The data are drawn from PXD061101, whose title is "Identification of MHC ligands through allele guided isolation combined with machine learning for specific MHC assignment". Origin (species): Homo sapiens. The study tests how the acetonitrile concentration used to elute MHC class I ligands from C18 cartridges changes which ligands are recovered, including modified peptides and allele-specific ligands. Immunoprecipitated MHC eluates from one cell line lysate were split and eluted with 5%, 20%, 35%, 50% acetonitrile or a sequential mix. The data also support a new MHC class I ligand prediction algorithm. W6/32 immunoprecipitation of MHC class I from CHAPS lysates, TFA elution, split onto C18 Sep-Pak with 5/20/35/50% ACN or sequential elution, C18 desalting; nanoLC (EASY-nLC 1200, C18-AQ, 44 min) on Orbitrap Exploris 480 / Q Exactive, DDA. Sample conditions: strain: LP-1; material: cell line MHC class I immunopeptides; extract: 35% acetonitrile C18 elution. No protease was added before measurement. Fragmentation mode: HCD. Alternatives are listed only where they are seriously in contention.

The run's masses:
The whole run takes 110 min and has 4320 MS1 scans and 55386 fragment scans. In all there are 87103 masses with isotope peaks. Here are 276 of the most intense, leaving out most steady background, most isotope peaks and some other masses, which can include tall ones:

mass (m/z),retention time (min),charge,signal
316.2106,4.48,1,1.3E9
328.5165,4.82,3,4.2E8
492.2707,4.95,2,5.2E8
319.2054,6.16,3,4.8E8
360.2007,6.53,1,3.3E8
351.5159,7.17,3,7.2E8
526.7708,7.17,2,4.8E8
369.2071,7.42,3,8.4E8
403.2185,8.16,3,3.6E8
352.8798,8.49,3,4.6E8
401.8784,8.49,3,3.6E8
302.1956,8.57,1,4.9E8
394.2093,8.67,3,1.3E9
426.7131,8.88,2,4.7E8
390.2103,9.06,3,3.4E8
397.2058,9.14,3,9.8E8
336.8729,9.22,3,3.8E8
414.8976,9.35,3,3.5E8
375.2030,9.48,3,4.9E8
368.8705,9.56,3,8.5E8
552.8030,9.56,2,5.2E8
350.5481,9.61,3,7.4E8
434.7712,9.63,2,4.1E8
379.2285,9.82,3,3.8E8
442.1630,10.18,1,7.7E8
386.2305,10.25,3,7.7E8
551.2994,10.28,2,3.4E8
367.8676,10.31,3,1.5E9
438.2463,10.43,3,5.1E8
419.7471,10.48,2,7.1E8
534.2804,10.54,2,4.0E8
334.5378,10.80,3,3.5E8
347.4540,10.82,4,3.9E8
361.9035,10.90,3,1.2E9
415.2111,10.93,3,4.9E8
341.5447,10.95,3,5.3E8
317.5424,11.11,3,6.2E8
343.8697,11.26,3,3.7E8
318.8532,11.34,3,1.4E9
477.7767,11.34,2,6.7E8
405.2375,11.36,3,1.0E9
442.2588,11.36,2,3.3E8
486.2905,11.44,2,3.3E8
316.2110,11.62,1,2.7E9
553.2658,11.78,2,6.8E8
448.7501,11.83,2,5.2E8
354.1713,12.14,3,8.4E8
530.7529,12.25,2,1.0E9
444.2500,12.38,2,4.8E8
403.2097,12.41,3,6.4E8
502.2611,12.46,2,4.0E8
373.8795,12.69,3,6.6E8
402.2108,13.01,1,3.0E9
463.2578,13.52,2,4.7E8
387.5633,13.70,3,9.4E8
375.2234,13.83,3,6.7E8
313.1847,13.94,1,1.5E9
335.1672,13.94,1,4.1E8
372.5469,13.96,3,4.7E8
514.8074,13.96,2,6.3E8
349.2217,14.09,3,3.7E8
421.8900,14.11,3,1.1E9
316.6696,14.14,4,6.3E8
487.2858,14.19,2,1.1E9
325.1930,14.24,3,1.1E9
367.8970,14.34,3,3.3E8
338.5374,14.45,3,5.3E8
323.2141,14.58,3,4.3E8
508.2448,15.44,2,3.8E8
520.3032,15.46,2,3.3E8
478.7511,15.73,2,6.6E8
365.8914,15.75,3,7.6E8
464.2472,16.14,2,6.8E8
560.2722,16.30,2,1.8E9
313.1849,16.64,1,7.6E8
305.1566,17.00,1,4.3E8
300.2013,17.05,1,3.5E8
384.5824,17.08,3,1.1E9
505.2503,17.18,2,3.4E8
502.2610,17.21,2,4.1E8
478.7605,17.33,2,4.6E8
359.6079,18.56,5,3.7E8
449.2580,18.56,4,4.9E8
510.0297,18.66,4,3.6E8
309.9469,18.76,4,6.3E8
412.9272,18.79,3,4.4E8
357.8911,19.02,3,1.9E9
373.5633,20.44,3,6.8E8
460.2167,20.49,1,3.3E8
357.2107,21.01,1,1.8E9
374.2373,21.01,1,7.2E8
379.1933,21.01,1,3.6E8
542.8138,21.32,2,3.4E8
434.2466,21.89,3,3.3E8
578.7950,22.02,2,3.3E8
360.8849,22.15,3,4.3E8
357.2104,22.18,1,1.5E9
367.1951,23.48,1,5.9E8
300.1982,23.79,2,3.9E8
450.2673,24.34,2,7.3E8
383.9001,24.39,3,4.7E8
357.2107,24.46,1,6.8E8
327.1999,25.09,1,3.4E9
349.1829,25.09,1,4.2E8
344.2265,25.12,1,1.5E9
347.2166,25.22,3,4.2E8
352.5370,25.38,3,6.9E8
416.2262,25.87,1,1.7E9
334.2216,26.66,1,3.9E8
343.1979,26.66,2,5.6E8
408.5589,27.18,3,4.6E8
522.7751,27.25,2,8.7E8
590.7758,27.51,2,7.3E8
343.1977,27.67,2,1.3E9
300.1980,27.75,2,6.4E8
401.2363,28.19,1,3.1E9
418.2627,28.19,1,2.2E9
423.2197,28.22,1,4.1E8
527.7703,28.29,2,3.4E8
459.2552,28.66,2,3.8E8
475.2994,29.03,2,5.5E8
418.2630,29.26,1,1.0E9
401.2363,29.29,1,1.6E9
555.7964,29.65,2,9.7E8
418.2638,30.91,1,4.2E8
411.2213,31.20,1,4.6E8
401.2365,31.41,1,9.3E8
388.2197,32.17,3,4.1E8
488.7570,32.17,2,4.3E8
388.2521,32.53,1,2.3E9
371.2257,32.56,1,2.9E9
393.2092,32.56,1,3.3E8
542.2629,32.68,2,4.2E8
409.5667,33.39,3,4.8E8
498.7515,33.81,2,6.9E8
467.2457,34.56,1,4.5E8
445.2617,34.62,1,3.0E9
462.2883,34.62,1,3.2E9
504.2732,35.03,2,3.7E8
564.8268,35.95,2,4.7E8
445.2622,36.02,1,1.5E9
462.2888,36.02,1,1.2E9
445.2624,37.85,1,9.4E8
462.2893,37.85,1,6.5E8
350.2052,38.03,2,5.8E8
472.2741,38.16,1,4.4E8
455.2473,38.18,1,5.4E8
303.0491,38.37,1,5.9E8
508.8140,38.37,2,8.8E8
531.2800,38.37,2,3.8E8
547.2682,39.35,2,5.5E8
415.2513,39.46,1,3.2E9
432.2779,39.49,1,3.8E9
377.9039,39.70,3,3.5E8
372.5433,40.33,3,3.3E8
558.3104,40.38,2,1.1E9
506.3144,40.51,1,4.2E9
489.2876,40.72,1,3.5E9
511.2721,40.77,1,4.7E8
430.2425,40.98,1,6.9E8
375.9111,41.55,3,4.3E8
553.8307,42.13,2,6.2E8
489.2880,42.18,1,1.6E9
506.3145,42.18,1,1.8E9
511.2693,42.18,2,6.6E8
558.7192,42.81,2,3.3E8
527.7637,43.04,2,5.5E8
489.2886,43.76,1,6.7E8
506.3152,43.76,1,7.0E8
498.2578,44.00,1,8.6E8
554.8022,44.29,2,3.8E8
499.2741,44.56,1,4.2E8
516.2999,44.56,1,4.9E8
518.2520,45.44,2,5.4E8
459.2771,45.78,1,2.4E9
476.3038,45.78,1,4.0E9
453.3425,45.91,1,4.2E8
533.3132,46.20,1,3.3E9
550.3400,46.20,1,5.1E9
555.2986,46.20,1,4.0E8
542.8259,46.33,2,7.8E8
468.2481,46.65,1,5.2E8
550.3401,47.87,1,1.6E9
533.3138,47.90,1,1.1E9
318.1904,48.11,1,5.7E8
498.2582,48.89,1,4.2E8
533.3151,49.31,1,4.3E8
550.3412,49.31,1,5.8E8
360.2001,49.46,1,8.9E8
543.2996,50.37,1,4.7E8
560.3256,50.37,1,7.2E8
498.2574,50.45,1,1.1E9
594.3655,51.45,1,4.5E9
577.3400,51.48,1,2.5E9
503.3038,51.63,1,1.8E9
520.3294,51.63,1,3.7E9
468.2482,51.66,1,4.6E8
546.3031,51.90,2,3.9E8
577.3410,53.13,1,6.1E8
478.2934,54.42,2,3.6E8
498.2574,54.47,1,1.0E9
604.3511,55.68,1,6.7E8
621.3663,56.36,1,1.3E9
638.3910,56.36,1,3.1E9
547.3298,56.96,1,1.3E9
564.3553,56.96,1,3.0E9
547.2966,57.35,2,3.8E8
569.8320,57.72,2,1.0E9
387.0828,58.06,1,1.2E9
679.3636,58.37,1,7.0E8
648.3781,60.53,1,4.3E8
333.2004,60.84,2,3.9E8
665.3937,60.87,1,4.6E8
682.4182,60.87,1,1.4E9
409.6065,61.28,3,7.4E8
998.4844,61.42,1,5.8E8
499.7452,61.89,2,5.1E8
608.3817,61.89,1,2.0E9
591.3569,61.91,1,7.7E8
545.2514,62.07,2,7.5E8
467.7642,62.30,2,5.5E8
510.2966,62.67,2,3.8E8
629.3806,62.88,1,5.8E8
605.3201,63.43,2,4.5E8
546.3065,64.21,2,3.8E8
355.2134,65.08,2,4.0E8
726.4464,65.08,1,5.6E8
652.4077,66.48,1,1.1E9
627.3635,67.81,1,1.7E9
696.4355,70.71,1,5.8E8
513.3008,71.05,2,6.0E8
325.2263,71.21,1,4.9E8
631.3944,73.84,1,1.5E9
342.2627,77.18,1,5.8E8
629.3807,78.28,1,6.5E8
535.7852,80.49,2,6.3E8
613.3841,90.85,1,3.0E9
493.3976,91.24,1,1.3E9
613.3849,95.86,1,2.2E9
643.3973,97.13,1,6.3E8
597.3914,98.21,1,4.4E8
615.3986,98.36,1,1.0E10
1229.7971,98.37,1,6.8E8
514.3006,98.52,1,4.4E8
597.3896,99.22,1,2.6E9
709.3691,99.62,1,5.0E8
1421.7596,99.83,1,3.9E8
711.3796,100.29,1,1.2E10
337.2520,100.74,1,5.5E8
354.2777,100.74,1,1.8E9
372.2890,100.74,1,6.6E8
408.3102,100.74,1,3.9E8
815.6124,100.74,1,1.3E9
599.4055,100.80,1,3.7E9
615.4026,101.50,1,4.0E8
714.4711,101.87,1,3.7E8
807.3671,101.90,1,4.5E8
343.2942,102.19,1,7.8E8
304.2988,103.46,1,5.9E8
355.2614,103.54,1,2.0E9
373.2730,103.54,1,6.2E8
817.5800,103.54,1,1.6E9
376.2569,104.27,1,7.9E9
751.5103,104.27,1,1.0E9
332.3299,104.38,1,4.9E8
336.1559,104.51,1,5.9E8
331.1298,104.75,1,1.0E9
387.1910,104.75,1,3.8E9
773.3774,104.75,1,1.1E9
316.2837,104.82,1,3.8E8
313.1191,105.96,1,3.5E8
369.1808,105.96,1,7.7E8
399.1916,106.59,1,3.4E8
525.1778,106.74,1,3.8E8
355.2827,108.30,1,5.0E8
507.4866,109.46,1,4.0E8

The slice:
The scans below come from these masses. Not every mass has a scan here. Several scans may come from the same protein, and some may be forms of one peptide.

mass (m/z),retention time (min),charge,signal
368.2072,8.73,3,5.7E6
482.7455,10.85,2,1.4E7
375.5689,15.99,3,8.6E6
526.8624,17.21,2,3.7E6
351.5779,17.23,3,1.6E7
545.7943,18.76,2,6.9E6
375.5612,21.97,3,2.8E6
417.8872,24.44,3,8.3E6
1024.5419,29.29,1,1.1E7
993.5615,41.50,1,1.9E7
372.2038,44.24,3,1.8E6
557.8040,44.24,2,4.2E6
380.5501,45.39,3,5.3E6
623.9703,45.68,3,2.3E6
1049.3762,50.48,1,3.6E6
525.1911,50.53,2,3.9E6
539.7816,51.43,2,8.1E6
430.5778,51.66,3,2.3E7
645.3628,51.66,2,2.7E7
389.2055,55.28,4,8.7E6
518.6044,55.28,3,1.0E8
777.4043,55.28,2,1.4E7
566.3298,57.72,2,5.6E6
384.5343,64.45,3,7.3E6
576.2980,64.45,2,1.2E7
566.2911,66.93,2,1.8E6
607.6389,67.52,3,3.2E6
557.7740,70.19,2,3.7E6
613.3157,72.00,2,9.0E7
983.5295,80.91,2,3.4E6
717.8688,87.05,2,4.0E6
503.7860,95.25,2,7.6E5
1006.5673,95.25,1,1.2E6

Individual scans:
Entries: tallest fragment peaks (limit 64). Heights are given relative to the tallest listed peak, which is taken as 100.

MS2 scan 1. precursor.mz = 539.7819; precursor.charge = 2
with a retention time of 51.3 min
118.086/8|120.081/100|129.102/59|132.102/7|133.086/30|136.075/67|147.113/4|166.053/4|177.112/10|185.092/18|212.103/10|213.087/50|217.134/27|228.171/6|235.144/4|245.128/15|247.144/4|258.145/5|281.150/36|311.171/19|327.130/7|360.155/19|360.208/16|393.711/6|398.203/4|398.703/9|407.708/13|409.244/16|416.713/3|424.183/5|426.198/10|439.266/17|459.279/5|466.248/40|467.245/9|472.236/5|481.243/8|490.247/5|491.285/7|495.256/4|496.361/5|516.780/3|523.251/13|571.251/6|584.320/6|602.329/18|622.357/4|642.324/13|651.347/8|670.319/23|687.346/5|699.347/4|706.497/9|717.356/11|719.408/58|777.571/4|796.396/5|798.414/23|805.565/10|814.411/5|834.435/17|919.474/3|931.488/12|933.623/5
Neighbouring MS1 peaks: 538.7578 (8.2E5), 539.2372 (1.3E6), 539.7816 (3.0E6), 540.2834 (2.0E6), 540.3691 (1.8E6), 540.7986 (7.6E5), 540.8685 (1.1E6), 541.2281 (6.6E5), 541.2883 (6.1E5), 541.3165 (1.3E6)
Candidate peptides:
1. FPDPNVKYV | near certain, 99%
Source protein: Upstream stimulatory factor 1 (USF1, P22415)
Identified fragments: 118.09 (y1), 120.08 (F immonium), 136.08 (Y immonium), 185.09 (internal-PD-CO), 212.10 (internal-PN), 213.09 (internal-PD), 217.13 (a2), 228.17 (internal-VK), 245.13 (b2), 281.15 (y2), 311.17 (internal-PNV), 327.13 (internal-DPN), 360.16 (b3), 360.21 (y6²⁺), 409.24 (y3), 424.18 (internal-PDPN), 426.20 (internal-DPNV), 439.27 (internal-PNVK), 466.25 (y8²⁺), 472.24 (b8-H2O²⁺), 481.24 (b8²⁺), 491.29 (y4-NH3), 523.25 (internal-PDPNV), 571.25 (b5), 602.33 (internal-PNVKY), 622.36 (y5), 642.32 (a6), 651.35 (internal-PDPNVK), 670.32 (b6), 719.41 (y6), 798.41 (b7), 834.44 (y7), 931.49 (y8)

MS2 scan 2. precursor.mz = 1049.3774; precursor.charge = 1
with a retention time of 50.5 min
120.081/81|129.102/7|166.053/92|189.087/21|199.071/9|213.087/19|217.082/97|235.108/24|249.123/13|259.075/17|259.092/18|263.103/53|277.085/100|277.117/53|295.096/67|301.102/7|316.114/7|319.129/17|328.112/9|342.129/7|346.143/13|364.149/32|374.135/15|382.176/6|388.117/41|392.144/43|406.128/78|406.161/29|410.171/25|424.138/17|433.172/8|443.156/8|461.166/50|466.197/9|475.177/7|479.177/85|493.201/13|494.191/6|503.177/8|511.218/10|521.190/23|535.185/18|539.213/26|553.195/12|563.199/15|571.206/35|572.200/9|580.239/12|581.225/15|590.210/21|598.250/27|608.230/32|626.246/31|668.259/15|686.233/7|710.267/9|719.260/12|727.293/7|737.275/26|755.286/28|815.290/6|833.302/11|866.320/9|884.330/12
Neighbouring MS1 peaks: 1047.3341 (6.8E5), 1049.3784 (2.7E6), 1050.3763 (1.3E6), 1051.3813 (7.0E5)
Candidate peptides:
1. SEFDFEEM(ox) | near certain, 99%
Source protein: Rab GDP dissociation inhibitor beta (GDI2, P50395)
Identified fragments: 120.08 (F immonium), 166.05 (y1), 189.09 (a2), 217.08 (b2), 235.11 (internal-FD-CO), 249.12 (internal-EF-CO), 259.09 (internal-EE), 263.10 (internal-FD), 277.09 (y2-H2O), 277.12 (internal-EF), 295.10 (y2), 364.15 (b3), 374.14 (internal-EFD-H2O), 392.14 (internal-EFD), 406.13 (y3-H2O), 406.16 (internal-FEE), 410.17 (internal-FDF), 424.14 (y3), 461.17 (b4-H2O), 479.18 (b4), 521.19 (internal-DFEE), 539.21 (internal-EFDF), 553.20 (y4-H2O), 571.21 (y4), 598.25 (a5), 608.23 (b5-H2O), 626.25 (b5), 686.23 (y5), 727.29 (a6), 737.28 (b6-H2O), 755.29 (b6), 815.29 (y6-H2O), 833.30 (y6), 866.32 (b7-H2O), 884.33 (b7)

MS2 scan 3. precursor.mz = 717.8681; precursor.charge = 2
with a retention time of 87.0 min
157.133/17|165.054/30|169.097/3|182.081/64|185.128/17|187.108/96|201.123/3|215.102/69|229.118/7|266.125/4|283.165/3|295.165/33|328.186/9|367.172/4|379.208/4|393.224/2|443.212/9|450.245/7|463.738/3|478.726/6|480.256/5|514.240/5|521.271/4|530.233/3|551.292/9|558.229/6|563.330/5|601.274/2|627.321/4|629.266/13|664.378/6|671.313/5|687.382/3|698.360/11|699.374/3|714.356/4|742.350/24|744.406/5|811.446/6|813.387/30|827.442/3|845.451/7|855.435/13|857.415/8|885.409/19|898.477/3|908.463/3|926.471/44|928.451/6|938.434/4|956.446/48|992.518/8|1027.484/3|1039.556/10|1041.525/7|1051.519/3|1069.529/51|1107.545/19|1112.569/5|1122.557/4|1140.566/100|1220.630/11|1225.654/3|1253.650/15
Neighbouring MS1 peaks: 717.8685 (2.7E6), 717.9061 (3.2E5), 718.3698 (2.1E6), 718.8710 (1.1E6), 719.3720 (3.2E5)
Candidate peptides:
1. DVIDFTGHALALY | near certain, 99%
Source protein: Rab GDP dissociation inhibitor beta (GDI2, P50395) (or a close relative)
Identified fragments: 157.13 (internal-AL-CO), 182.08 (y1), 185.13 (internal-AL), 187.11 (a2), 201.12 (internal-ID-CO), 215.10 (b2), 229.12 (internal-ID), 266.13 (internal-GHA), 295.17 (y2), 328.19 (b3), 367.17 (internal-TGHA), 379.21 (internal-GHAL), 393.22 (internal-HALA), 443.21 (b4), 478.73 (b9²⁺), 687.38 (y6), 744.41 (y7), 827.44 (y8-H2O), 845.45 (y8), 857.42 (a8), 885.41 (b8), 928.45 (a9), 938.43 (b9-H2O), 956.45 (b9), 992.52 (y9), 1051.52 (b10-H2O), 1069.53 (b10), 1107.55 (y10), 1112.57 (a11), 1122.56 (b11-H2O), 1140.57 (b11), 1220.63 (y11), 1225.65 (a12), 1253.65 (b12)

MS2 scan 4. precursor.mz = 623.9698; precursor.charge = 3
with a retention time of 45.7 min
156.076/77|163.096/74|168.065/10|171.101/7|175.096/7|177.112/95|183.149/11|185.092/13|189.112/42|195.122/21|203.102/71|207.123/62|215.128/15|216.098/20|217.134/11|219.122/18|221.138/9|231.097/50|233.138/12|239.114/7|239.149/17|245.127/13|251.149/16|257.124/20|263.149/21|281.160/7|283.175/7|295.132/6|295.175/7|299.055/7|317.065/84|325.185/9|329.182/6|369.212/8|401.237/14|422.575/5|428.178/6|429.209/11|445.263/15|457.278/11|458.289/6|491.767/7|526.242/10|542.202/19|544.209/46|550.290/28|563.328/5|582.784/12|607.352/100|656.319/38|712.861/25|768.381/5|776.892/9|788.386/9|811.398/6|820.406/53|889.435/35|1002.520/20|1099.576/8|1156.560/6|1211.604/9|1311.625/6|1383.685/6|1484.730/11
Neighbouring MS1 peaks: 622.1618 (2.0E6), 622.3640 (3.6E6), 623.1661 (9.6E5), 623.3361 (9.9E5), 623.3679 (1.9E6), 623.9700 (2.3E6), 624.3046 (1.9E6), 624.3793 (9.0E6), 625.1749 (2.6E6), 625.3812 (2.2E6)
Candidate peptides:
1. TESQIFISRTYDATTH | near certain, 99%
Source protein: Rab GDP dissociation inhibitor beta (GDI2, P50395)
Identified fragments: 156.08 (y1), 203.10 (a2), 231.10 (b2), 239.11 (y2-H2O), 257.12 (y2), 329.18 (internal-SQI), 428.18 (b4-H2O), 429.21 (y4), 526.24 (y9²⁺), 582.78 (y10²⁺), 656.32 (y11²⁺), 712.86 (y12²⁺), 768.38 (y13-NH3²⁺), 776.89 (y13²⁺), 811.40 (y14-H2O²⁺), 820.41 (y14²⁺), 889.44 (b8-NH3), 1311.63 (y11)

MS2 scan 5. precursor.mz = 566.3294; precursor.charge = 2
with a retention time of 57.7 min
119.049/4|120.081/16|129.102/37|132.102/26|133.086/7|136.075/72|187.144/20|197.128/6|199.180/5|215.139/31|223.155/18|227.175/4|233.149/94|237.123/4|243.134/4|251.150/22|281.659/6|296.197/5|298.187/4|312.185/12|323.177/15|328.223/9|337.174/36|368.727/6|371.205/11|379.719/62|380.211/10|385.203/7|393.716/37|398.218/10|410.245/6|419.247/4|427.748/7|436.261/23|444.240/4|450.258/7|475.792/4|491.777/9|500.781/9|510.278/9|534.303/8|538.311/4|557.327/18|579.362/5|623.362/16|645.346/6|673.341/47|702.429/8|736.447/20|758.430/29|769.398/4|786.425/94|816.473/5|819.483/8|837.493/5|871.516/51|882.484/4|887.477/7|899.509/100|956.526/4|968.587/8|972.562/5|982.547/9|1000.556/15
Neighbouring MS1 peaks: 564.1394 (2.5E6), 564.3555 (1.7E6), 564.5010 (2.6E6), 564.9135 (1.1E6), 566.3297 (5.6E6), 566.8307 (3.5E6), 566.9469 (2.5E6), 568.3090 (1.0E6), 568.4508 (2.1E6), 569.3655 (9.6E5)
Candidate peptides:
1. YPRQQLLTL | near certain, 99%
Source protein: Pachytene checkpoint protein 2 homolog (TRIP13, Q15645)
Identified fragments: 132.10 (y1), 136.08 (Y immonium), 199.18 (internal-LL-CO), 215.14 (y2-H2O), 227.18 (internal-LL), 233.15 (y2), 328.22 (y3-H2O), 337.17 (b5²⁺), 385.20 (b6-NH3²⁺), 393.72 (b6²⁺), 450.26 (b7²⁺), 475.79 (y8-H2O²⁺), 491.78 (b8-H2O²⁺), 500.78 (b8²⁺), 510.28 (internal-PRQQ), 557.33 (precursor-H2O²⁺), 623.36 (internal-PRQQL), 645.35 (a5), 673.34 (b5), 736.45 (internal-PRQQLL), 758.43 (a6), 769.40 (b6-NH3), 786.43 (b6), 871.52 (a7), 882.48 (b7-NH3), 899.51 (b7), 968.59 (y8), 972.56 (a8), 982.55 (b8-H2O), 1000.56 (b8)

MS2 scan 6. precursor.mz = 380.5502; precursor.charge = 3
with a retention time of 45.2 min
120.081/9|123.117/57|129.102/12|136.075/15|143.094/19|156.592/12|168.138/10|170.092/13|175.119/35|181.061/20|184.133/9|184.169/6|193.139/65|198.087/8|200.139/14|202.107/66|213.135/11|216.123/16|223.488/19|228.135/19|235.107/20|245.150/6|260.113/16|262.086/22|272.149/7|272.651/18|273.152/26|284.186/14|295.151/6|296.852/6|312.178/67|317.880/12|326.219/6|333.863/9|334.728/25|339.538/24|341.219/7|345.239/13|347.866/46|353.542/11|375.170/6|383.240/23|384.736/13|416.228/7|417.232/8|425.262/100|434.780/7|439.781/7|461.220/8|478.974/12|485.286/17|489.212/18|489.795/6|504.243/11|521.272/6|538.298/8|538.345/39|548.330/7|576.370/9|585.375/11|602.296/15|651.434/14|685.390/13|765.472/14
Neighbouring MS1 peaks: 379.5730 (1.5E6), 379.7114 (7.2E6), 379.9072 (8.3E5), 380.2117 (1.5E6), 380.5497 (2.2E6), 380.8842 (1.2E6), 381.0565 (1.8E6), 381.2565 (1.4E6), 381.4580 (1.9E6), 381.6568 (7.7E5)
Candidate peptides:
1. NM(ox)LNLLIHR | near certain, 99%
Source protein: Pre-mRNA-processing-splicing factor 8 (PRPF8, Q6P2Q9)
Identified fragments: 156.59 (y2²⁺), 175.12 (y1), 198.09 (b2-CH4SO), 213.14 (y3²⁺), 262.09 (b2), 295.15 (y2-NH3), 312.18 (y2), 326.22 (y5²⁺), 341.22 (internal-LNL), 375.17 (b3), 383.24 (y6²⁺), 425.26 (y3), 439.78 (y7²⁺), 461.22 (a4), 489.21 (b4), 538.30 (b5-CH4SO), 538.35 (y4), 602.30 (b5), 651.43 (y5), 765.47 (y6)

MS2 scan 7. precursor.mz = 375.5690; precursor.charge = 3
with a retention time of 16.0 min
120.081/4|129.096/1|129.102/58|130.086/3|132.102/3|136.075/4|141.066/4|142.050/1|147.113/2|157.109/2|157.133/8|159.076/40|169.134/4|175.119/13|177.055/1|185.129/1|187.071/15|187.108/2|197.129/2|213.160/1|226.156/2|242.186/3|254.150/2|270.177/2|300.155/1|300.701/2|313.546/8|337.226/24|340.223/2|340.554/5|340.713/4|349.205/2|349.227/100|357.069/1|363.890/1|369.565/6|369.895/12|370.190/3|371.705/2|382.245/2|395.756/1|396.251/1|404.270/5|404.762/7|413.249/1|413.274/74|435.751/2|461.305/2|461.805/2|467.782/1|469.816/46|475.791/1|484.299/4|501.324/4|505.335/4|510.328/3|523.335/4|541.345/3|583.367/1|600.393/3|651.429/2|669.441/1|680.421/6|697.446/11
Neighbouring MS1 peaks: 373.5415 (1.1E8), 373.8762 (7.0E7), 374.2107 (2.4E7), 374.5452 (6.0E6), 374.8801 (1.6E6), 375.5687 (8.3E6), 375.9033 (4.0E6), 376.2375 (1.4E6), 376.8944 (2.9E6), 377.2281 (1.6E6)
Candidate peptides:
1. DAIKPVGIRR | near certain, 99%
Source protein: Cadherin-2 (CDH2, P19022)
Identified fragments: 157.11 (y1-H2O), 157.13 (internal-AI-CO), 159.08 (a2), 169.13 (internal-PV-CO), 175.12 (y1), 185.13 (internal-AI), 187.07 (b2), 197.13 (internal-PV), 226.16 (internal-KP), 242.19 (internal-IK), 254.15 (b5-H2O²⁺), 300.16 (b3), 300.70 (y5²⁺), 313.55 (y8³⁺), 337.23 (y9³⁺), 340.71 (y6-NH3²⁺), 349.23 (y6²⁺), 369.57 (precursor-H2O³⁺), 369.90 (precursor-NH3³⁺), 382.25 (internal-KPVG), 404.76 (y7-NH3²⁺), 413.27 (y7²⁺), 461.31 (y8-NH3²⁺), 461.81 (y8-NH3²⁺ 13C), 469.82 (y8²⁺), 475.79 (b9²⁺), 484.30 (y4-NH3), 501.32 (y4), 505.34 (y9²⁺), 523.34 (internal-PVGIR), 583.37 (y5-NH3), 600.39 (y5), 680.42 (y6-NH3), 697.45 (y6)

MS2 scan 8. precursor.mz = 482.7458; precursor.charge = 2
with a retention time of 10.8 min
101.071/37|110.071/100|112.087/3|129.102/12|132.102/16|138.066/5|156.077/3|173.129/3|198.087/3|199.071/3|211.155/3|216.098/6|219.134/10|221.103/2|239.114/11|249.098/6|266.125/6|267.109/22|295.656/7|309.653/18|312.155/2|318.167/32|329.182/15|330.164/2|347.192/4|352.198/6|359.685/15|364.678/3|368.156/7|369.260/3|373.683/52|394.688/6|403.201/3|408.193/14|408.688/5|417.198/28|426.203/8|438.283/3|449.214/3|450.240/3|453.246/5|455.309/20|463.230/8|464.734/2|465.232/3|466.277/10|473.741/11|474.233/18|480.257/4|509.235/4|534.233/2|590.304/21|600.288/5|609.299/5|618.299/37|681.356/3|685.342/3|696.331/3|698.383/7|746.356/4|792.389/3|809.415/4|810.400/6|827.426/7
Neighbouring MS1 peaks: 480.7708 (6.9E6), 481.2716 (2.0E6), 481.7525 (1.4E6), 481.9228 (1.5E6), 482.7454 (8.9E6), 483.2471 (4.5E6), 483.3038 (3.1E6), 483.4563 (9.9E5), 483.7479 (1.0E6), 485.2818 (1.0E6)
Candidate peptides:
1. HETLHQSL | near certain, 99%
Source protein: M-phase inducer phosphatase 1 (CDC25A, P30304)
Identified fragments: 101.07 (Q immonium), 110.07 (H immonium), 132.10 (y1), 198.09 (internal-QS-H2O), 216.10 (internal-QS), 219.13 (y2), 239.11 (a2), 249.10 (b2-H2O), 266.13 (internal-HQ), 267.11 (b2), 309.65 (b5²⁺), 329.18 (y3-H2O), 330.16 (y3-NH3), 347.19 (y3), 352.20 (internal-TLH), 364.68 (b6-H2O²⁺), 368.16 (b3), 373.68 (b6²⁺), 408.19 (b7-H2O²⁺), 408.69 (b7-NH3²⁺), 417.20 (b7²⁺), 463.23 (b4-H2O), 473.74 (precursor-H2O²⁺), 474.23 (precursor-NH3²⁺), 480.26 (internal-TLHQ), 590.30 (a5), 600.29 (b5-H2O), 618.30 (b5), 681.36 (y6-NH3), 698.38 (y6), 746.36 (b6), 809.42 (y7-H2O), 810.40 (y7-NH3), 827.43 (y7)

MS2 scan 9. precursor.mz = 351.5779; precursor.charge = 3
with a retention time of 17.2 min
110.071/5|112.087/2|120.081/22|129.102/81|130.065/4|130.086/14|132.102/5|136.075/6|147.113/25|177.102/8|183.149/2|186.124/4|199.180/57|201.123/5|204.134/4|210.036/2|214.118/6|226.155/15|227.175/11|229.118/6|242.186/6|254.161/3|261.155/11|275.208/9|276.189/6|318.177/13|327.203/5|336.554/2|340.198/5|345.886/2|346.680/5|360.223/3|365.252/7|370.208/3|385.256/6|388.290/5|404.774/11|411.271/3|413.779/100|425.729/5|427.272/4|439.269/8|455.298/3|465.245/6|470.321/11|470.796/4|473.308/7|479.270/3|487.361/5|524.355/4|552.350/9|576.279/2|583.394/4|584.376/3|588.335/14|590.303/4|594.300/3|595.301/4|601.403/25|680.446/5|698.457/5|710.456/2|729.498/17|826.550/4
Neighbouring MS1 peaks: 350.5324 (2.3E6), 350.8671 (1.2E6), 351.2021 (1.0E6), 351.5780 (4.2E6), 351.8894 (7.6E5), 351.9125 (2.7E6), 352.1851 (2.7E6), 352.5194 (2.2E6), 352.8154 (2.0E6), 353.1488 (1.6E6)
Candidate peptides:
1. ILPKNVLKK | near certain, 99%
Source protein: Pre-mRNA-processing-splicing factor 8 (PRPF8, Q6P2Q9)
Identified fragments: 129.10 (y1-H2O), 130.09 (y1-NH3), 147.11 (y1), 186.12 (internal-NV-CO), 199.18 (a2), 214.12 (internal-NV), 226.16 (internal-PK), 227.18 (b2), 242.19 (internal-LK), 275.21 (y2), 276.19 (y7³⁺), 327.20 (internal-NVL), 340.20 (internal-PKN), 365.25 (y6²⁺), 388.29 (y3), 413.78 (y7²⁺), 439.27 (internal-PKNV), 455.30 (internal-KNVL), 470.32 (y8²⁺), 487.36 (y4), 552.35 (internal-PKNVL), 584.38 (y5-NH3), 601.40 (y5), 680.45 (internal-PKNVLK), 729.50 (y6), 826.55 (y7)

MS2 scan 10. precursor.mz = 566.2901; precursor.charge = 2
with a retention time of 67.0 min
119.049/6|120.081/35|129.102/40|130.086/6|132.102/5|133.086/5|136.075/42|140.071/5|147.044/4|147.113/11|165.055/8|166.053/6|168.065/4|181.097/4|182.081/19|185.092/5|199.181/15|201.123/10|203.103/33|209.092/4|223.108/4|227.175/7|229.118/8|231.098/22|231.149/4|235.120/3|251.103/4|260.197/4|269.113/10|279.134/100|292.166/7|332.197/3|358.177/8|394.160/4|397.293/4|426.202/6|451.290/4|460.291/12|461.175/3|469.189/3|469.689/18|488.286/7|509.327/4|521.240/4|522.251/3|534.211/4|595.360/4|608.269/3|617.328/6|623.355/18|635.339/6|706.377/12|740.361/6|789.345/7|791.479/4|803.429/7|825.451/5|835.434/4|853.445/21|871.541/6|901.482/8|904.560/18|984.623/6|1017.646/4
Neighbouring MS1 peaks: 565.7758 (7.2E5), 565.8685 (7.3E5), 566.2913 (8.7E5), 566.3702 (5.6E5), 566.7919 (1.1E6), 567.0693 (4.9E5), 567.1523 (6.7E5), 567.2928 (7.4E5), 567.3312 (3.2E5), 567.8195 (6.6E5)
Candidate peptides:
1. TEYKIAFPY | near certain, 99%
Source protein: Pre-mRNA-processing-splicing factor 8 (PRPF8, Q6P2Q9)
Identified fragments: 120.08 (F immonium), 136.08 (Y immonium), 182.08 (y1), 203.10 (a2), 231.10 (b2), 279.13 (y2), 292.17 (internal-YK), 332.20 (internal-IAF), 394.16 (b3), 426.20 (y3), 460.29 (internal-KIAF), 522.25 (b4), 617.33 (b5-H2O), 635.34 (b5), 706.38 (b6), 825.45 (a7), 835.43 (b7-H2O), 853.45 (b7), 901.48 (y7)

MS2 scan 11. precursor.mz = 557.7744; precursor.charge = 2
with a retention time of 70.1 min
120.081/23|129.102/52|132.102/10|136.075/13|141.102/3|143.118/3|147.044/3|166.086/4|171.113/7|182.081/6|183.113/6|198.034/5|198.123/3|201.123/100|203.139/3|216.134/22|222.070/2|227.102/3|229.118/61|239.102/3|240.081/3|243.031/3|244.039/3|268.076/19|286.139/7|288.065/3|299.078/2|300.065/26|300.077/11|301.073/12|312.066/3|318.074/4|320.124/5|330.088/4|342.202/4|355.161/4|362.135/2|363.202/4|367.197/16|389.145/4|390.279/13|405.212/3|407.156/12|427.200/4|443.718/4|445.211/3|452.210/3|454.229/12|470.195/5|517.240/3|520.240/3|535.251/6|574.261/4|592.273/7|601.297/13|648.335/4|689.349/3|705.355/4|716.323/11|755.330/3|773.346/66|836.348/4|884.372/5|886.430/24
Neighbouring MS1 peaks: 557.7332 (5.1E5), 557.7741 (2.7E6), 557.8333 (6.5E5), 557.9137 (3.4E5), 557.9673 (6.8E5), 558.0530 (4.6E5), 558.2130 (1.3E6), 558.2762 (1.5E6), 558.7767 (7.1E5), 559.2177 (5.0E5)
Candidate peptides:
1. DLIGDFSKGY | near certain, 99%
Source protein: M-phase inducer phosphatase 1 (CDC25A, P30304)
Identified fragments: 120.08 (F immonium), 136.08 (Y immonium), 143.12 (internal-IG-CO), 171.11 (internal-IG), 182.08 (y1), 198.12 (internal-SK-H2O), 201.12 (a2), 216.13 (internal-SK), 229.12 (b2), 239.10 (y2), 286.14 (internal-IGD), 320.12 (internal-GDF), 342.20 (b3), 363.20 (internal-FSK), 367.20 (y3), 407.16 (internal-GDFS), 443.72 (y8²⁺), 454.23 (y4), 601.30 (y5), 716.32 (y6), 755.33 (y7-H2O), 773.35 (y7), 886.43 (y8)

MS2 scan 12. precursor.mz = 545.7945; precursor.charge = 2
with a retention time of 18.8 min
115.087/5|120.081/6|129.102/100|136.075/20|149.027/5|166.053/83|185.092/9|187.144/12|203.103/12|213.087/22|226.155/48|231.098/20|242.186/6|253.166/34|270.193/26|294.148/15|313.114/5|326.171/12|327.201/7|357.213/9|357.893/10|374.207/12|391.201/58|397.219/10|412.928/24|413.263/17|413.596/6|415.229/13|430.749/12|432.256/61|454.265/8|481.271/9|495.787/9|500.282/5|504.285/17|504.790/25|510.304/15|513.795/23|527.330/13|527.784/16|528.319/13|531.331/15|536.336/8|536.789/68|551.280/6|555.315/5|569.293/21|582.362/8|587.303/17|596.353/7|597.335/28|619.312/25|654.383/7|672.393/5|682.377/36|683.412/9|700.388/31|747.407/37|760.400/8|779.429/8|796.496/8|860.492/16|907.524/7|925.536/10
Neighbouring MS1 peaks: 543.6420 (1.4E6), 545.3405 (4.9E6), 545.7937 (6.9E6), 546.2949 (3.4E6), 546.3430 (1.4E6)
Candidate peptides:
1. ETIKDLPKM(ox) | near certain, 99%
Source protein: TBC1 domain family member 9B (TBC1D9B, Q66K14)
Identified fragments: 166.05 (y1), 203.10 (a2), 213.09 (b2-H2O), 226.16 (internal-PK), 231.10 (b2), 242.19 (internal-IK), 294.15 (y2), 326.17 (b3-H2O), 327.20 (y3-CH4SO), 357.21 (internal-IKD), 374.21 (y6²⁺), 391.20 (y3), 430.75 (y7²⁺), 454.27 (b4-H2O), 481.27 (y8²⁺), 504.29 (y4), 513.80 (precursor-CH4SO²⁺), 536.79 (precursor-H2O²⁺), 555.32 (y5-CH4SO), 569.29 (b5-H2O), 587.30 (b5), 619.31 (y5), 672.39 (a6), 682.38 (b6-H2O), 683.41 (y6-CH4SO), 700.39 (b6), 747.41 (y6), 779.43 (b7-H2O), 796.50 (y7-CH4SO), 860.49 (y7), 907.52 (b8-H2O), 925.54 (b8)

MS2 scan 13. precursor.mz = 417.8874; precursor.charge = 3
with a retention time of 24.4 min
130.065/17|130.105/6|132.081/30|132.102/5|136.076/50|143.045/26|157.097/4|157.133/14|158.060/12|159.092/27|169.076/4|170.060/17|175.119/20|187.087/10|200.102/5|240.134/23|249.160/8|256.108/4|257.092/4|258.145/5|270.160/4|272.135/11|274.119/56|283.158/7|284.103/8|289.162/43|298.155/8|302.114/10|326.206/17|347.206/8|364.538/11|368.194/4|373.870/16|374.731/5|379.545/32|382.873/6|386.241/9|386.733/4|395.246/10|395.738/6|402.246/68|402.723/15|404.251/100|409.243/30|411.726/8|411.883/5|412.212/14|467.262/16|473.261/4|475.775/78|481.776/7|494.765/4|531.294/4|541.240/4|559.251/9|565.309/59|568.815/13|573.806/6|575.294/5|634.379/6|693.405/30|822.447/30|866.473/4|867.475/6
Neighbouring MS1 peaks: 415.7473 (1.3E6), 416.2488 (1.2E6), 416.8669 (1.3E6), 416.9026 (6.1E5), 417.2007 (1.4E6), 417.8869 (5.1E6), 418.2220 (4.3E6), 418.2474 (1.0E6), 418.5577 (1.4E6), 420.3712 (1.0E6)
Candidate peptides:
1. DWKEKYINR | near certain, 99%
Source protein: Procollagen-lysine,2-oxoglutarate 5-dioxygenase 2 (PLOD2, O00469)
Identified fragments: 136.08 (Y immonium), 159.09 (W immonium), 175.12 (y1), 240.13 (internal-KE-H2O), 258.15 (internal-KE), 272.14 (y2-NH3), 274.12 (a2), 283.16 (y4²⁺), 284.10 (b2-H2O), 289.16 (y2), 302.11 (b2), 347.21 (y5²⁺), 379.55 (y8³⁺), 386.24 (internal-KEK), 402.25 (y3), 402.72 (y6-H2O²⁺), 411.73 (y6²⁺), 411.88 (precursor-H2O³⁺), 412.21 (precursor-NH3³⁺), 467.26 (y7-NH3²⁺), 475.78 (y7²⁺), 541.24 (b4-H2O), 559.25 (b4), 565.31 (y4), 568.82 (y8²⁺), 693.41 (y5), 822.45 (y6)

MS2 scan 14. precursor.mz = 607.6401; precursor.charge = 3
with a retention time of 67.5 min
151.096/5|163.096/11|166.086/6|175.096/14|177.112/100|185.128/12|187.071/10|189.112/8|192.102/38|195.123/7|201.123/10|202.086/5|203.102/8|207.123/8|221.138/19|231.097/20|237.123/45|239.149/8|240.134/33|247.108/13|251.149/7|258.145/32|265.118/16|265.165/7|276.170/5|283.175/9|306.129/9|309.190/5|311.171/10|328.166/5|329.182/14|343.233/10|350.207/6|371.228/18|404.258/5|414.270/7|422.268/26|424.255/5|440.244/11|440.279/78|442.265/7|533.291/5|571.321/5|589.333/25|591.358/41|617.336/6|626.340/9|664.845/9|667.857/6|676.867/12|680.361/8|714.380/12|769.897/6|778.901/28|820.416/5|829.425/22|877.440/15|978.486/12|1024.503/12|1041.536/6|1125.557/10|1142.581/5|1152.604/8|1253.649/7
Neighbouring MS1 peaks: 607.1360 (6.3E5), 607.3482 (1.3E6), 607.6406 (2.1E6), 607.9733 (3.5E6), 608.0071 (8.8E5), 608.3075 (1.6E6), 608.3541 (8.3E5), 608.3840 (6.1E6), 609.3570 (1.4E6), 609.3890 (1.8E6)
Candidate peptides:
1. YTEVTRYLDFKVTEG | near certain, 99%
Source protein: Rab GDP dissociation inhibitor beta (GDI2, P50395)
Identified fragments: 187.07 (y2-H2O), 237.12 (a2), 247.11 (b2-H2O), 258.15 (y5-H2O²⁺), 265.12 (b2), 306.13 (y3), 533.29 (y5), 664.85 (y11²⁺), 680.36 (y6), 714.38 (y12²⁺), 769.90 (y13-H2O²⁺), 778.90 (y13²⁺), 820.42 (y14-H2O²⁺), 829.43 (y14²⁺)

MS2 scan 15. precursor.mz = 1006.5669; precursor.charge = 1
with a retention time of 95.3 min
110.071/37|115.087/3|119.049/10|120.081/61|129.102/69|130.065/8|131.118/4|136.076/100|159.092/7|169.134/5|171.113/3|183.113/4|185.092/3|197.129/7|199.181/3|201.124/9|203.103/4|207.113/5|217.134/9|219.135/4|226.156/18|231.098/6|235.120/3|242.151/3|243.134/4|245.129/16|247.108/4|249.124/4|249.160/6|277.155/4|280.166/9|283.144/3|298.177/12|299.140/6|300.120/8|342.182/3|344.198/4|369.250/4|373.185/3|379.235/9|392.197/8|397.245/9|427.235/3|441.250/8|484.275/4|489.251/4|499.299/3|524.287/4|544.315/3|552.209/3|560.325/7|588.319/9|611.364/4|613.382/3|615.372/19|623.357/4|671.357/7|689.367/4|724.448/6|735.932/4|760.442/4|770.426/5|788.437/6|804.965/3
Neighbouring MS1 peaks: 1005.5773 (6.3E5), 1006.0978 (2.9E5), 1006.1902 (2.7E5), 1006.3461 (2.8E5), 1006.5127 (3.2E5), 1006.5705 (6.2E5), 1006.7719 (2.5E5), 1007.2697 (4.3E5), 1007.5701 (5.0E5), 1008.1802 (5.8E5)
Candidate peptides:
1. FPFPVTVSL | very likely, 90%
Source protein: Solute carrier family 35 member E1 (SLC35E1, Q96K37)
Identified fragments: 120.08 (F immonium), 201.12 (y2-H2O), 217.13 (a2), 219.14 (y2), 245.13 (b2), 280.17 (internal-PVT-H2O), 298.18 (internal-PVT), 342.18 (internal-PFP), 344.20 (internal-FPV), 392.20 (b3), 397.25 (internal-PVTV), 441.25 (internal-PFPV), 484.28 (internal-PVTVS), 489.25 (b4), 560.33 (a5), 588.32 (b5), 615.37 (y6), 671.36 (b6-H2O), 689.37 (b6), 760.44 (a7), 770.43 (b7-H2O), 788.44 (b7)

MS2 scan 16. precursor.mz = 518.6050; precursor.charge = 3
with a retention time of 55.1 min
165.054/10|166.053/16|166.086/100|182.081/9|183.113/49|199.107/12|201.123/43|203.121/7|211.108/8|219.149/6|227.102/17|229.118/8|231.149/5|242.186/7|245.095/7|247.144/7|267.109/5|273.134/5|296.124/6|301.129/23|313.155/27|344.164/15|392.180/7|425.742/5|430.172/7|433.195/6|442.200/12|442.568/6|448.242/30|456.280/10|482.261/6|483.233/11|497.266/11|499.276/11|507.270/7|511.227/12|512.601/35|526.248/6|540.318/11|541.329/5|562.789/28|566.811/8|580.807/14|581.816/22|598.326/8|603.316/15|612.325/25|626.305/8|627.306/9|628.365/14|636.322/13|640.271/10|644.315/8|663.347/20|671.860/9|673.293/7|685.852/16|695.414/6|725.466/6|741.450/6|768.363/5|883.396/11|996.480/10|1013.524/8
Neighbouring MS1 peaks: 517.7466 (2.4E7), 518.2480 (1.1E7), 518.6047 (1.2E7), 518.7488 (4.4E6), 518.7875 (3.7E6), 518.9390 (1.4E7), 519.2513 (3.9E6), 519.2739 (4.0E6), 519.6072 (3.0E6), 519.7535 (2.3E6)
Candidate peptides:
1. EVYHEKDIKVFF | very likely, 90%
Source protein: Procollagen-lysine,2-oxoglutarate 5-dioxygenase 2 (PLOD2, O00469)
Identified fragments: 166.09 (y1), 201.12 (a2), 211.11 (b2-H2O), 219.15 (internal-VF-CO), 229.12 (b2), 242.19 (internal-IK), 247.14 (internal-VF), 267.11 (internal-HE), 273.13 (internal-YH-CO), 301.13 (internal-YH), 313.16 (y2), 392.18 (b3), 430.17 (internal-YHE), 442.20 (b7-H2O²⁺), 442.57 (y10³⁺), 456.28 (internal-DIKV), 511.23 (b4-H2O), 512.60 (precursor-H2O³⁺), 540.32 (y4), 562.79 (b9-H2O²⁺), 581.82 (y9²⁺), 612.33 (b10-H2O²⁺), 640.27 (b5-H2O), 663.35 (y10²⁺), 685.85 (b11-H2O²⁺), 768.36 (b6-H2O), 883.40 (b7-H2O), 996.48 (b8-H2O)

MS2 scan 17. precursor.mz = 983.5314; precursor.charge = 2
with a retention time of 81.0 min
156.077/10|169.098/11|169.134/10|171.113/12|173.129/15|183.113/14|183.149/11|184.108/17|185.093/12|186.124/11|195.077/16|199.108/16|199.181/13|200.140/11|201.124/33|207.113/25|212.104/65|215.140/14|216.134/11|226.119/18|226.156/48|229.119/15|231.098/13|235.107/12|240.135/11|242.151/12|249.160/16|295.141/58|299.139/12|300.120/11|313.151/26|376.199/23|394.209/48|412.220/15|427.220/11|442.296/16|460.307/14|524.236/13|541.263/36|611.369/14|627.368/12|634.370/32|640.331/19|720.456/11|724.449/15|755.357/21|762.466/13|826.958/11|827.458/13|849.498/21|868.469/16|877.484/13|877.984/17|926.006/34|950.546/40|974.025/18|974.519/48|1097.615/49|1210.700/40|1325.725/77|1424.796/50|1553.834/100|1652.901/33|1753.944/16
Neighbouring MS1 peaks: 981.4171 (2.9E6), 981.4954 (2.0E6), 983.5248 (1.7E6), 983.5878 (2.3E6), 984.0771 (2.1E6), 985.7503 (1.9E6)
Candidate peptides: no confident match

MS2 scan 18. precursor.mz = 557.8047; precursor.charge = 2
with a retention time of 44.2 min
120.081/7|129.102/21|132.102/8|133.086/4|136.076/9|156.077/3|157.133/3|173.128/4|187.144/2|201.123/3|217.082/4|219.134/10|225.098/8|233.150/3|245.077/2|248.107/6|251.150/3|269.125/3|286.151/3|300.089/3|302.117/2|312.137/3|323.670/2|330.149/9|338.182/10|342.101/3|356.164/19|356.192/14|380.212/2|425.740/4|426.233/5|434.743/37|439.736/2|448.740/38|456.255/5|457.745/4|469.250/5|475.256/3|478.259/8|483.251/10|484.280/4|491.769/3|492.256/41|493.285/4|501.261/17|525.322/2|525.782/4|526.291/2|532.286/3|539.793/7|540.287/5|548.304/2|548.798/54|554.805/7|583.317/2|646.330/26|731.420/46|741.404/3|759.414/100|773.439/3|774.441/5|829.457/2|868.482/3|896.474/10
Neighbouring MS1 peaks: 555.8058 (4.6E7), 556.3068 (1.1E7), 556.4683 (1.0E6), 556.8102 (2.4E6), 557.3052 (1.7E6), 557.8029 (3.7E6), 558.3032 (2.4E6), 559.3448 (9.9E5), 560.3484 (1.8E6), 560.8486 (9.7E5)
Candidate peptides:
1. ERFVNLHSL | near certain, 99%
Source protein: F-box only protein 33 (FBXO33, Q7Z6M2)
Identified fragments: 120.08 (F immonium), 132.10 (y1), 201.12 (y2-H2O), 219.13 (y2), 225.10 (internal-HS), 251.15 (internal-LH), 269.13 (b2-NH3), 286.15 (b2), 323.67 (b5²⁺), 338.18 (y3-H2O), 356.19 (y3), 380.21 (b6²⁺), 439.74 (b7-H2O²⁺), 448.74 (b7²⁺), 483.25 (b8-H2O²⁺), 484.28 (y8-H2O²⁺), 492.26 (b8²⁺), 493.29 (y8²⁺), 532.29 (b4), 548.80 (precursor-H2O²⁺), 583.32 (y5), 646.33 (b5), 731.42 (a6), 741.40 (b6-H2O), 759.41 (b6), 829.46 (y7), 868.48 (a7), 896.47 (b7)

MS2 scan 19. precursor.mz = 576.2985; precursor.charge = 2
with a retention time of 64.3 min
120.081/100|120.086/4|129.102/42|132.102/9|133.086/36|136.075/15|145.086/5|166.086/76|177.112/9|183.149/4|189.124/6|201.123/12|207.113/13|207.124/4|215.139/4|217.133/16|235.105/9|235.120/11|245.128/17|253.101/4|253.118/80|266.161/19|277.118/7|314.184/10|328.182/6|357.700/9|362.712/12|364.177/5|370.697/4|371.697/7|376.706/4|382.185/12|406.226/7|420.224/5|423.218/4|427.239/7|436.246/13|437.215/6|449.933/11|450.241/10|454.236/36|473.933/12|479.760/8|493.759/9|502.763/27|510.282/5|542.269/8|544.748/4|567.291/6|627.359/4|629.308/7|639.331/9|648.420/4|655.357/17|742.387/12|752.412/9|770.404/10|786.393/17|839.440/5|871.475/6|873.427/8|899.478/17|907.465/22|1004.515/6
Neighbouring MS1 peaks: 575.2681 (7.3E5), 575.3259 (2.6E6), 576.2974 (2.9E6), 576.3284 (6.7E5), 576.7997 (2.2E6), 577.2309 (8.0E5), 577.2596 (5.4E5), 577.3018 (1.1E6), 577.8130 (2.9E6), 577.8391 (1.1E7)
Candidate peptides:
1. FPHKFEISF | near certain, 99%
Source protein: Sodium/hydrogen exchanger 8 (SLC9A8, Q9Y2E8)
Identified fragments: 120.08 (F immonium), 166.09 (y1), 201.12 (internal-IS), 207.12 (internal-PH-CO), 217.13 (a2), 235.11 (y2-H2O), 235.12 (internal-PH), 245.13 (b2), 253.12 (y2), 266.16 (internal-HK), 277.12 (internal-FE), 364.18 (b3-H2O), 376.71 (y6-H2O²⁺), 382.19 (b3), 450.24 (b7²⁺), 454.24 (y7²⁺), 493.76 (b8²⁺), 502.76 (y8²⁺), 510.28 (b4), 542.27 (internal-HKFE), 567.29 (precursor-H2O²⁺), 752.41 (internal-PHKFEI), 770.40 (y6), 786.39 (b6), 899.48 (b7), 907.47 (y7), 1004.52 (y8)

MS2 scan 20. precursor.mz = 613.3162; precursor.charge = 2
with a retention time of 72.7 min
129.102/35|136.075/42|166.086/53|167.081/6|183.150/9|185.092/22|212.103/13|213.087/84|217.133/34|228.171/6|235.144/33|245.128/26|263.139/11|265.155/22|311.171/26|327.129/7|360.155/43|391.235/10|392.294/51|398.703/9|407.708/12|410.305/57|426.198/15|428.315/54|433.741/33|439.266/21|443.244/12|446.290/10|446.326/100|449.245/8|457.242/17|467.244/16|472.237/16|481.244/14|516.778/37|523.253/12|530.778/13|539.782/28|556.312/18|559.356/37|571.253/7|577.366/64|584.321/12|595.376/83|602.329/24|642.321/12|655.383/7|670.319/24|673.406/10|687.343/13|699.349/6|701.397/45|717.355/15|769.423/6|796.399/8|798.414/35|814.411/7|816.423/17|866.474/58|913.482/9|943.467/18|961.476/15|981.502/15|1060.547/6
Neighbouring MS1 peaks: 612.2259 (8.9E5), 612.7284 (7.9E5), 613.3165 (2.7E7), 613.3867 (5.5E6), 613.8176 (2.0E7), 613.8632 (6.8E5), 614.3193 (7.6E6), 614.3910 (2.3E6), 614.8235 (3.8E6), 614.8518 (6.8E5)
Relative to scan 1, the neutral mass is about 147.07 Da heavier. Recurring here: scan 1's b2, b3, b5, b6, b7 and b8²⁺. Moved by the same mass, divided by the ion's charge: scan 1's y1 to 265.16 (y2 here), y3 to 556.31 (y4 here), y5 to 769.42 (y6 here), y6 to 866.47 (y7 here), y6²⁺ to 433.74 (y7²⁺ here).
Candidate peptides:
1. FPDPNVKYVF | near certain, 99%
Source protein: Upstream stimulatory factor 1 (USF1, P22415)
Identified fragments: 136.08 (Y immonium), 166.09 (y1), 217.13 (a2), 245.13 (b2), 265.16 (y2), 311.17 (internal-PNV), 327.13 (internal-DPN), 360.16 (b3), 391.24 (internal-VKY), 426.20 (internal-DPNV), 433.74 (y7²⁺), 439.27 (internal-PNVK), 472.24 (b8-H2O²⁺), 481.24 (b8²⁺), 523.25 (internal-PDPNV), 530.78 (b9²⁺), 539.78 (y9²⁺), 556.31 (y4), 571.25 (b5), 602.33 (internal-PNVKY), 642.32 (a6), 655.38 (y5), 670.32 (b6), 701.40 (internal-PNVKYV), 769.42 (y6), 798.41 (b7), 866.47 (y7), 943.47 (b8-H2O), 961.48 (b8), 981.50 (y8), 1060.55 (b9)

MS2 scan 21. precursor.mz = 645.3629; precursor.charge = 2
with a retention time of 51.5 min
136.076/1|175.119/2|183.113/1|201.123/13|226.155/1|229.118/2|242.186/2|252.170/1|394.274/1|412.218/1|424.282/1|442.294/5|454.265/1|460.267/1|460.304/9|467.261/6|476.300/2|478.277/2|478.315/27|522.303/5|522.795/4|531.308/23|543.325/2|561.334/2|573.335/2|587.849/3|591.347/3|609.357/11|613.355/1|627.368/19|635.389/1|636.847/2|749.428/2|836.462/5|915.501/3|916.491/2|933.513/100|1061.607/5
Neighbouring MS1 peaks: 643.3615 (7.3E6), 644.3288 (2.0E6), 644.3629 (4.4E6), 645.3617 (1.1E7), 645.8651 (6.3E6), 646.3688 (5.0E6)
Candidate peptides:
1. DIKPSNIFISR | near certain, 99%
Source protein: Wee1-like protein kinase (WEE1, P30291)
Identified fragments: 175.12 (y1), 201.12 (a2), 226.16 (internal-KP), 229.12 (b2), 242.19 (internal-IK), 412.22 (internal-PSNI), 454.27 (b4), 467.26 (y8²⁺), 522.30 (y4), 522.80 (y9-NH3²⁺), 531.31 (y9²⁺), 587.85 (y10²⁺), 635.39 (y5), 636.85 (precursor-NH3²⁺), 749.43 (y6), 836.46 (y7), 916.49 (y8-NH3), 933.51 (y8), 1061.61 (y9)

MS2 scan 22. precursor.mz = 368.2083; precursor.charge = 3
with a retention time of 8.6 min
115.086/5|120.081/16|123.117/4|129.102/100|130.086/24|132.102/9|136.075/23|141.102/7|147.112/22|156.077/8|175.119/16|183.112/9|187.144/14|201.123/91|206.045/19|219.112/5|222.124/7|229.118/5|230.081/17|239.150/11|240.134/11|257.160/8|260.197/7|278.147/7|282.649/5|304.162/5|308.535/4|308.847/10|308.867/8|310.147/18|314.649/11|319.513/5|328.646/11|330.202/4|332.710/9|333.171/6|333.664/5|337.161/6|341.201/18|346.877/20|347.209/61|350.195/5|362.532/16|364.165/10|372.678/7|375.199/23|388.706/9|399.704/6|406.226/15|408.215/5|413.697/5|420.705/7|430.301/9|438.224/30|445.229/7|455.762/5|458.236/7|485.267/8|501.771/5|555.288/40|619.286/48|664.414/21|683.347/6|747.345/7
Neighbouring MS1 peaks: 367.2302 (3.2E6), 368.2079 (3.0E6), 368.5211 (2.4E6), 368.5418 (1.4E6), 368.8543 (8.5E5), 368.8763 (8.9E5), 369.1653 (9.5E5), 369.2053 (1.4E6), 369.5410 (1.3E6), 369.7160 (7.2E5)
Candidate peptides:
1. KYM(ox)PHAVLK | near certain, 99%
Source protein: Pre-mRNA-processing-splicing factor 8 (PRPF8, Q6P2Q9)
Identified fragments: 129.10 (y1-H2O), 130.09 (y1-NH3), 136.08 (Y immonium), 147.11 (y1), 260.20 (y2), 328.65 (b5-NH3²⁺), 332.71 (y6²⁺), 337.16 (b5²⁺), 346.88 (precursor-CH4SO³⁺), 362.53 (precursor-NH3³⁺), 364.17 (b6-NH3²⁺), 372.68 (b6²⁺), 375.20 (b3-CH4SO), 406.23 (y7²⁺), 413.70 (b7-NH3²⁺), 430.30 (y4), 664.41 (y6)

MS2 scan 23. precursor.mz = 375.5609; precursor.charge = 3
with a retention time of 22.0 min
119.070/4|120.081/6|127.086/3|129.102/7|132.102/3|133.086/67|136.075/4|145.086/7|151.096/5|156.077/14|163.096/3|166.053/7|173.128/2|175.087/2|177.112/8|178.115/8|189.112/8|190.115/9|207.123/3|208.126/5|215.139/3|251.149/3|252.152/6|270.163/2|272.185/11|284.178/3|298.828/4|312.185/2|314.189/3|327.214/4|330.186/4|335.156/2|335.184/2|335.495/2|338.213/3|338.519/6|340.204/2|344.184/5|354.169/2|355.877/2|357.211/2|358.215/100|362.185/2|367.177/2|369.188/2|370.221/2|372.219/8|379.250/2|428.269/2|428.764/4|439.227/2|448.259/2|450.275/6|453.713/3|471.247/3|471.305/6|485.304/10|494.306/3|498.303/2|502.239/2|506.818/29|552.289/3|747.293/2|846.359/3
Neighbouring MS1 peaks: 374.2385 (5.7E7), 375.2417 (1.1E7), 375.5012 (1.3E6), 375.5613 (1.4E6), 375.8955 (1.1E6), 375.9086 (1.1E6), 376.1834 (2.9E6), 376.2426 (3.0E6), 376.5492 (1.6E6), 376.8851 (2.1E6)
Candidate peptides:
1. RVAPYRILH | very likely, 90%
Source protein: TBC1 domain family member 9B (TBC1D9B, Q66K14)
Identified fragments: 120.08 (b2-NH3²⁺), 136.08 (Y immonium), 156.08 (y1), 251.15 (y2-H2O), 327.21 (b3), 372.22 (b6²⁺), 428.76 (b7²⁺), 485.30 (b8²⁺)

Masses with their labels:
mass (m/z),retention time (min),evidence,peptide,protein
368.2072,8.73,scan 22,KYM(ox)PHAVLK,PRPF8
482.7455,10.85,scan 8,HETLHQSL,CDC25A
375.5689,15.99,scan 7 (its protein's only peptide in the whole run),DAIKPVGIRR,CDH2 (rests on one peptide)
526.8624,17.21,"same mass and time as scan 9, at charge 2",ILPKNVLKK,PRPF8
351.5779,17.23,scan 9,ILPKNVLKK,PRPF8
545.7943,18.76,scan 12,ETIKDLPKM(ox),TBC1D9B
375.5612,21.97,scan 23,RVAPYRILH,TBC1D9B
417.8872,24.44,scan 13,DWKEKYINR,PLOD2
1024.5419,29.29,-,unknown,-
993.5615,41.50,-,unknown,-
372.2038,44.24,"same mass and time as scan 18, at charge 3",ERFVNLHSL,FBXO33
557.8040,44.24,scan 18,ERFVNLHSL,FBXO33
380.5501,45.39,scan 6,NM(ox)LNLLIHR,PRPF8
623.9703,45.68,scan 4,TESQIFISRTYDATTH,GDI2
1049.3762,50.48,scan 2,SEFDFEEM(ox),GDI2
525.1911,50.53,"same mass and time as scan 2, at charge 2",SEFDFEEM(ox),GDI2
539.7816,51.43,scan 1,FPDPNVKYV,USF1
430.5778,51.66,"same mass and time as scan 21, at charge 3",DIKPSNIFISR,WEE1
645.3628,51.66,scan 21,DIKPSNIFISR,WEE1
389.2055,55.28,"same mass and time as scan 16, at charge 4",EVYHEKDIKVFF,PLOD2
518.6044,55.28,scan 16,EVYHEKDIKVFF,PLOD2
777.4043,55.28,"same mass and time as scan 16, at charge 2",EVYHEKDIKVFF,PLOD2
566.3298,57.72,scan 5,YPRQQLLTL,TRIP13
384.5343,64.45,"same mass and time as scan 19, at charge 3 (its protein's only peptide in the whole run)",FPHKFEISF,SLC9A8 (rests on one peptide)
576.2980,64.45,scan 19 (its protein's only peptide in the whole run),FPHKFEISF,SLC9A8 (rests on one peptide)
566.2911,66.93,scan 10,TEYKIAFPY,PRPF8
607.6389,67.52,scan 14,YTEVTRYLDFKVTEG,GDI2
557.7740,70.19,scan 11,DLIGDFSKGY,CDC25A
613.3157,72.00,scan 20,FPDPNVKYVF,USF1
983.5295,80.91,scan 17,unknown,-
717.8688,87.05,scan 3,DVIDFTGHALALY,GDI2 (or a close relative)
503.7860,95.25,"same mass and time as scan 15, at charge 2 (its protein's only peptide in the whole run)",FPFPVTVSL,SLC35E1 (rests on one peptide)
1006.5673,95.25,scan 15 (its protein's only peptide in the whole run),FPFPVTVSL,SLC35E1 (rests on one peptide)

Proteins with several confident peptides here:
- Scans 1 and 20: 2 peptides of Upstream stimulatory factor 1 (USF1, P22415). These scans cover residues 42-51 of its 310 residues.
- Scans 2, 3, 4 and 14: 4 peptides of Rab GDP dissociation inhibitor beta (GDI2, P50395). These scans cover residues 93-107, 180-192, 394-409 and 427-434 of its 445 residues. 1 of the peptides could also come from a close relative.
- Scans 6, 9, 10 and 22: 4 peptides of Pre-mRNA-processing-splicing factor 8 (PRPF8, Q6P2Q9). These scans cover residues 93-101, 310-318, 502-510 and 2105-2113 of its 2335 residues.
- Scans 8 and 11: 2 peptides of M-phase inducer phosphatase 1 (CDC25A, P30304). These scans cover residues 309-316 and 336-345 of its 524 residues.
- Scans 12 and 23: 2 peptides of TBC1 domain family member 9B (TBC1D9B, Q66K14). These scans cover residues 55-63 and 1014-1022 of its 1250 residues.
- Scans 13 and 16: 2 peptides of Procollagen-lysine,2-oxoglutarate 5-dioxygenase 2 (PLOD2, O00469). These scans cover residues 336-347 and 539-547 of its 737 residues.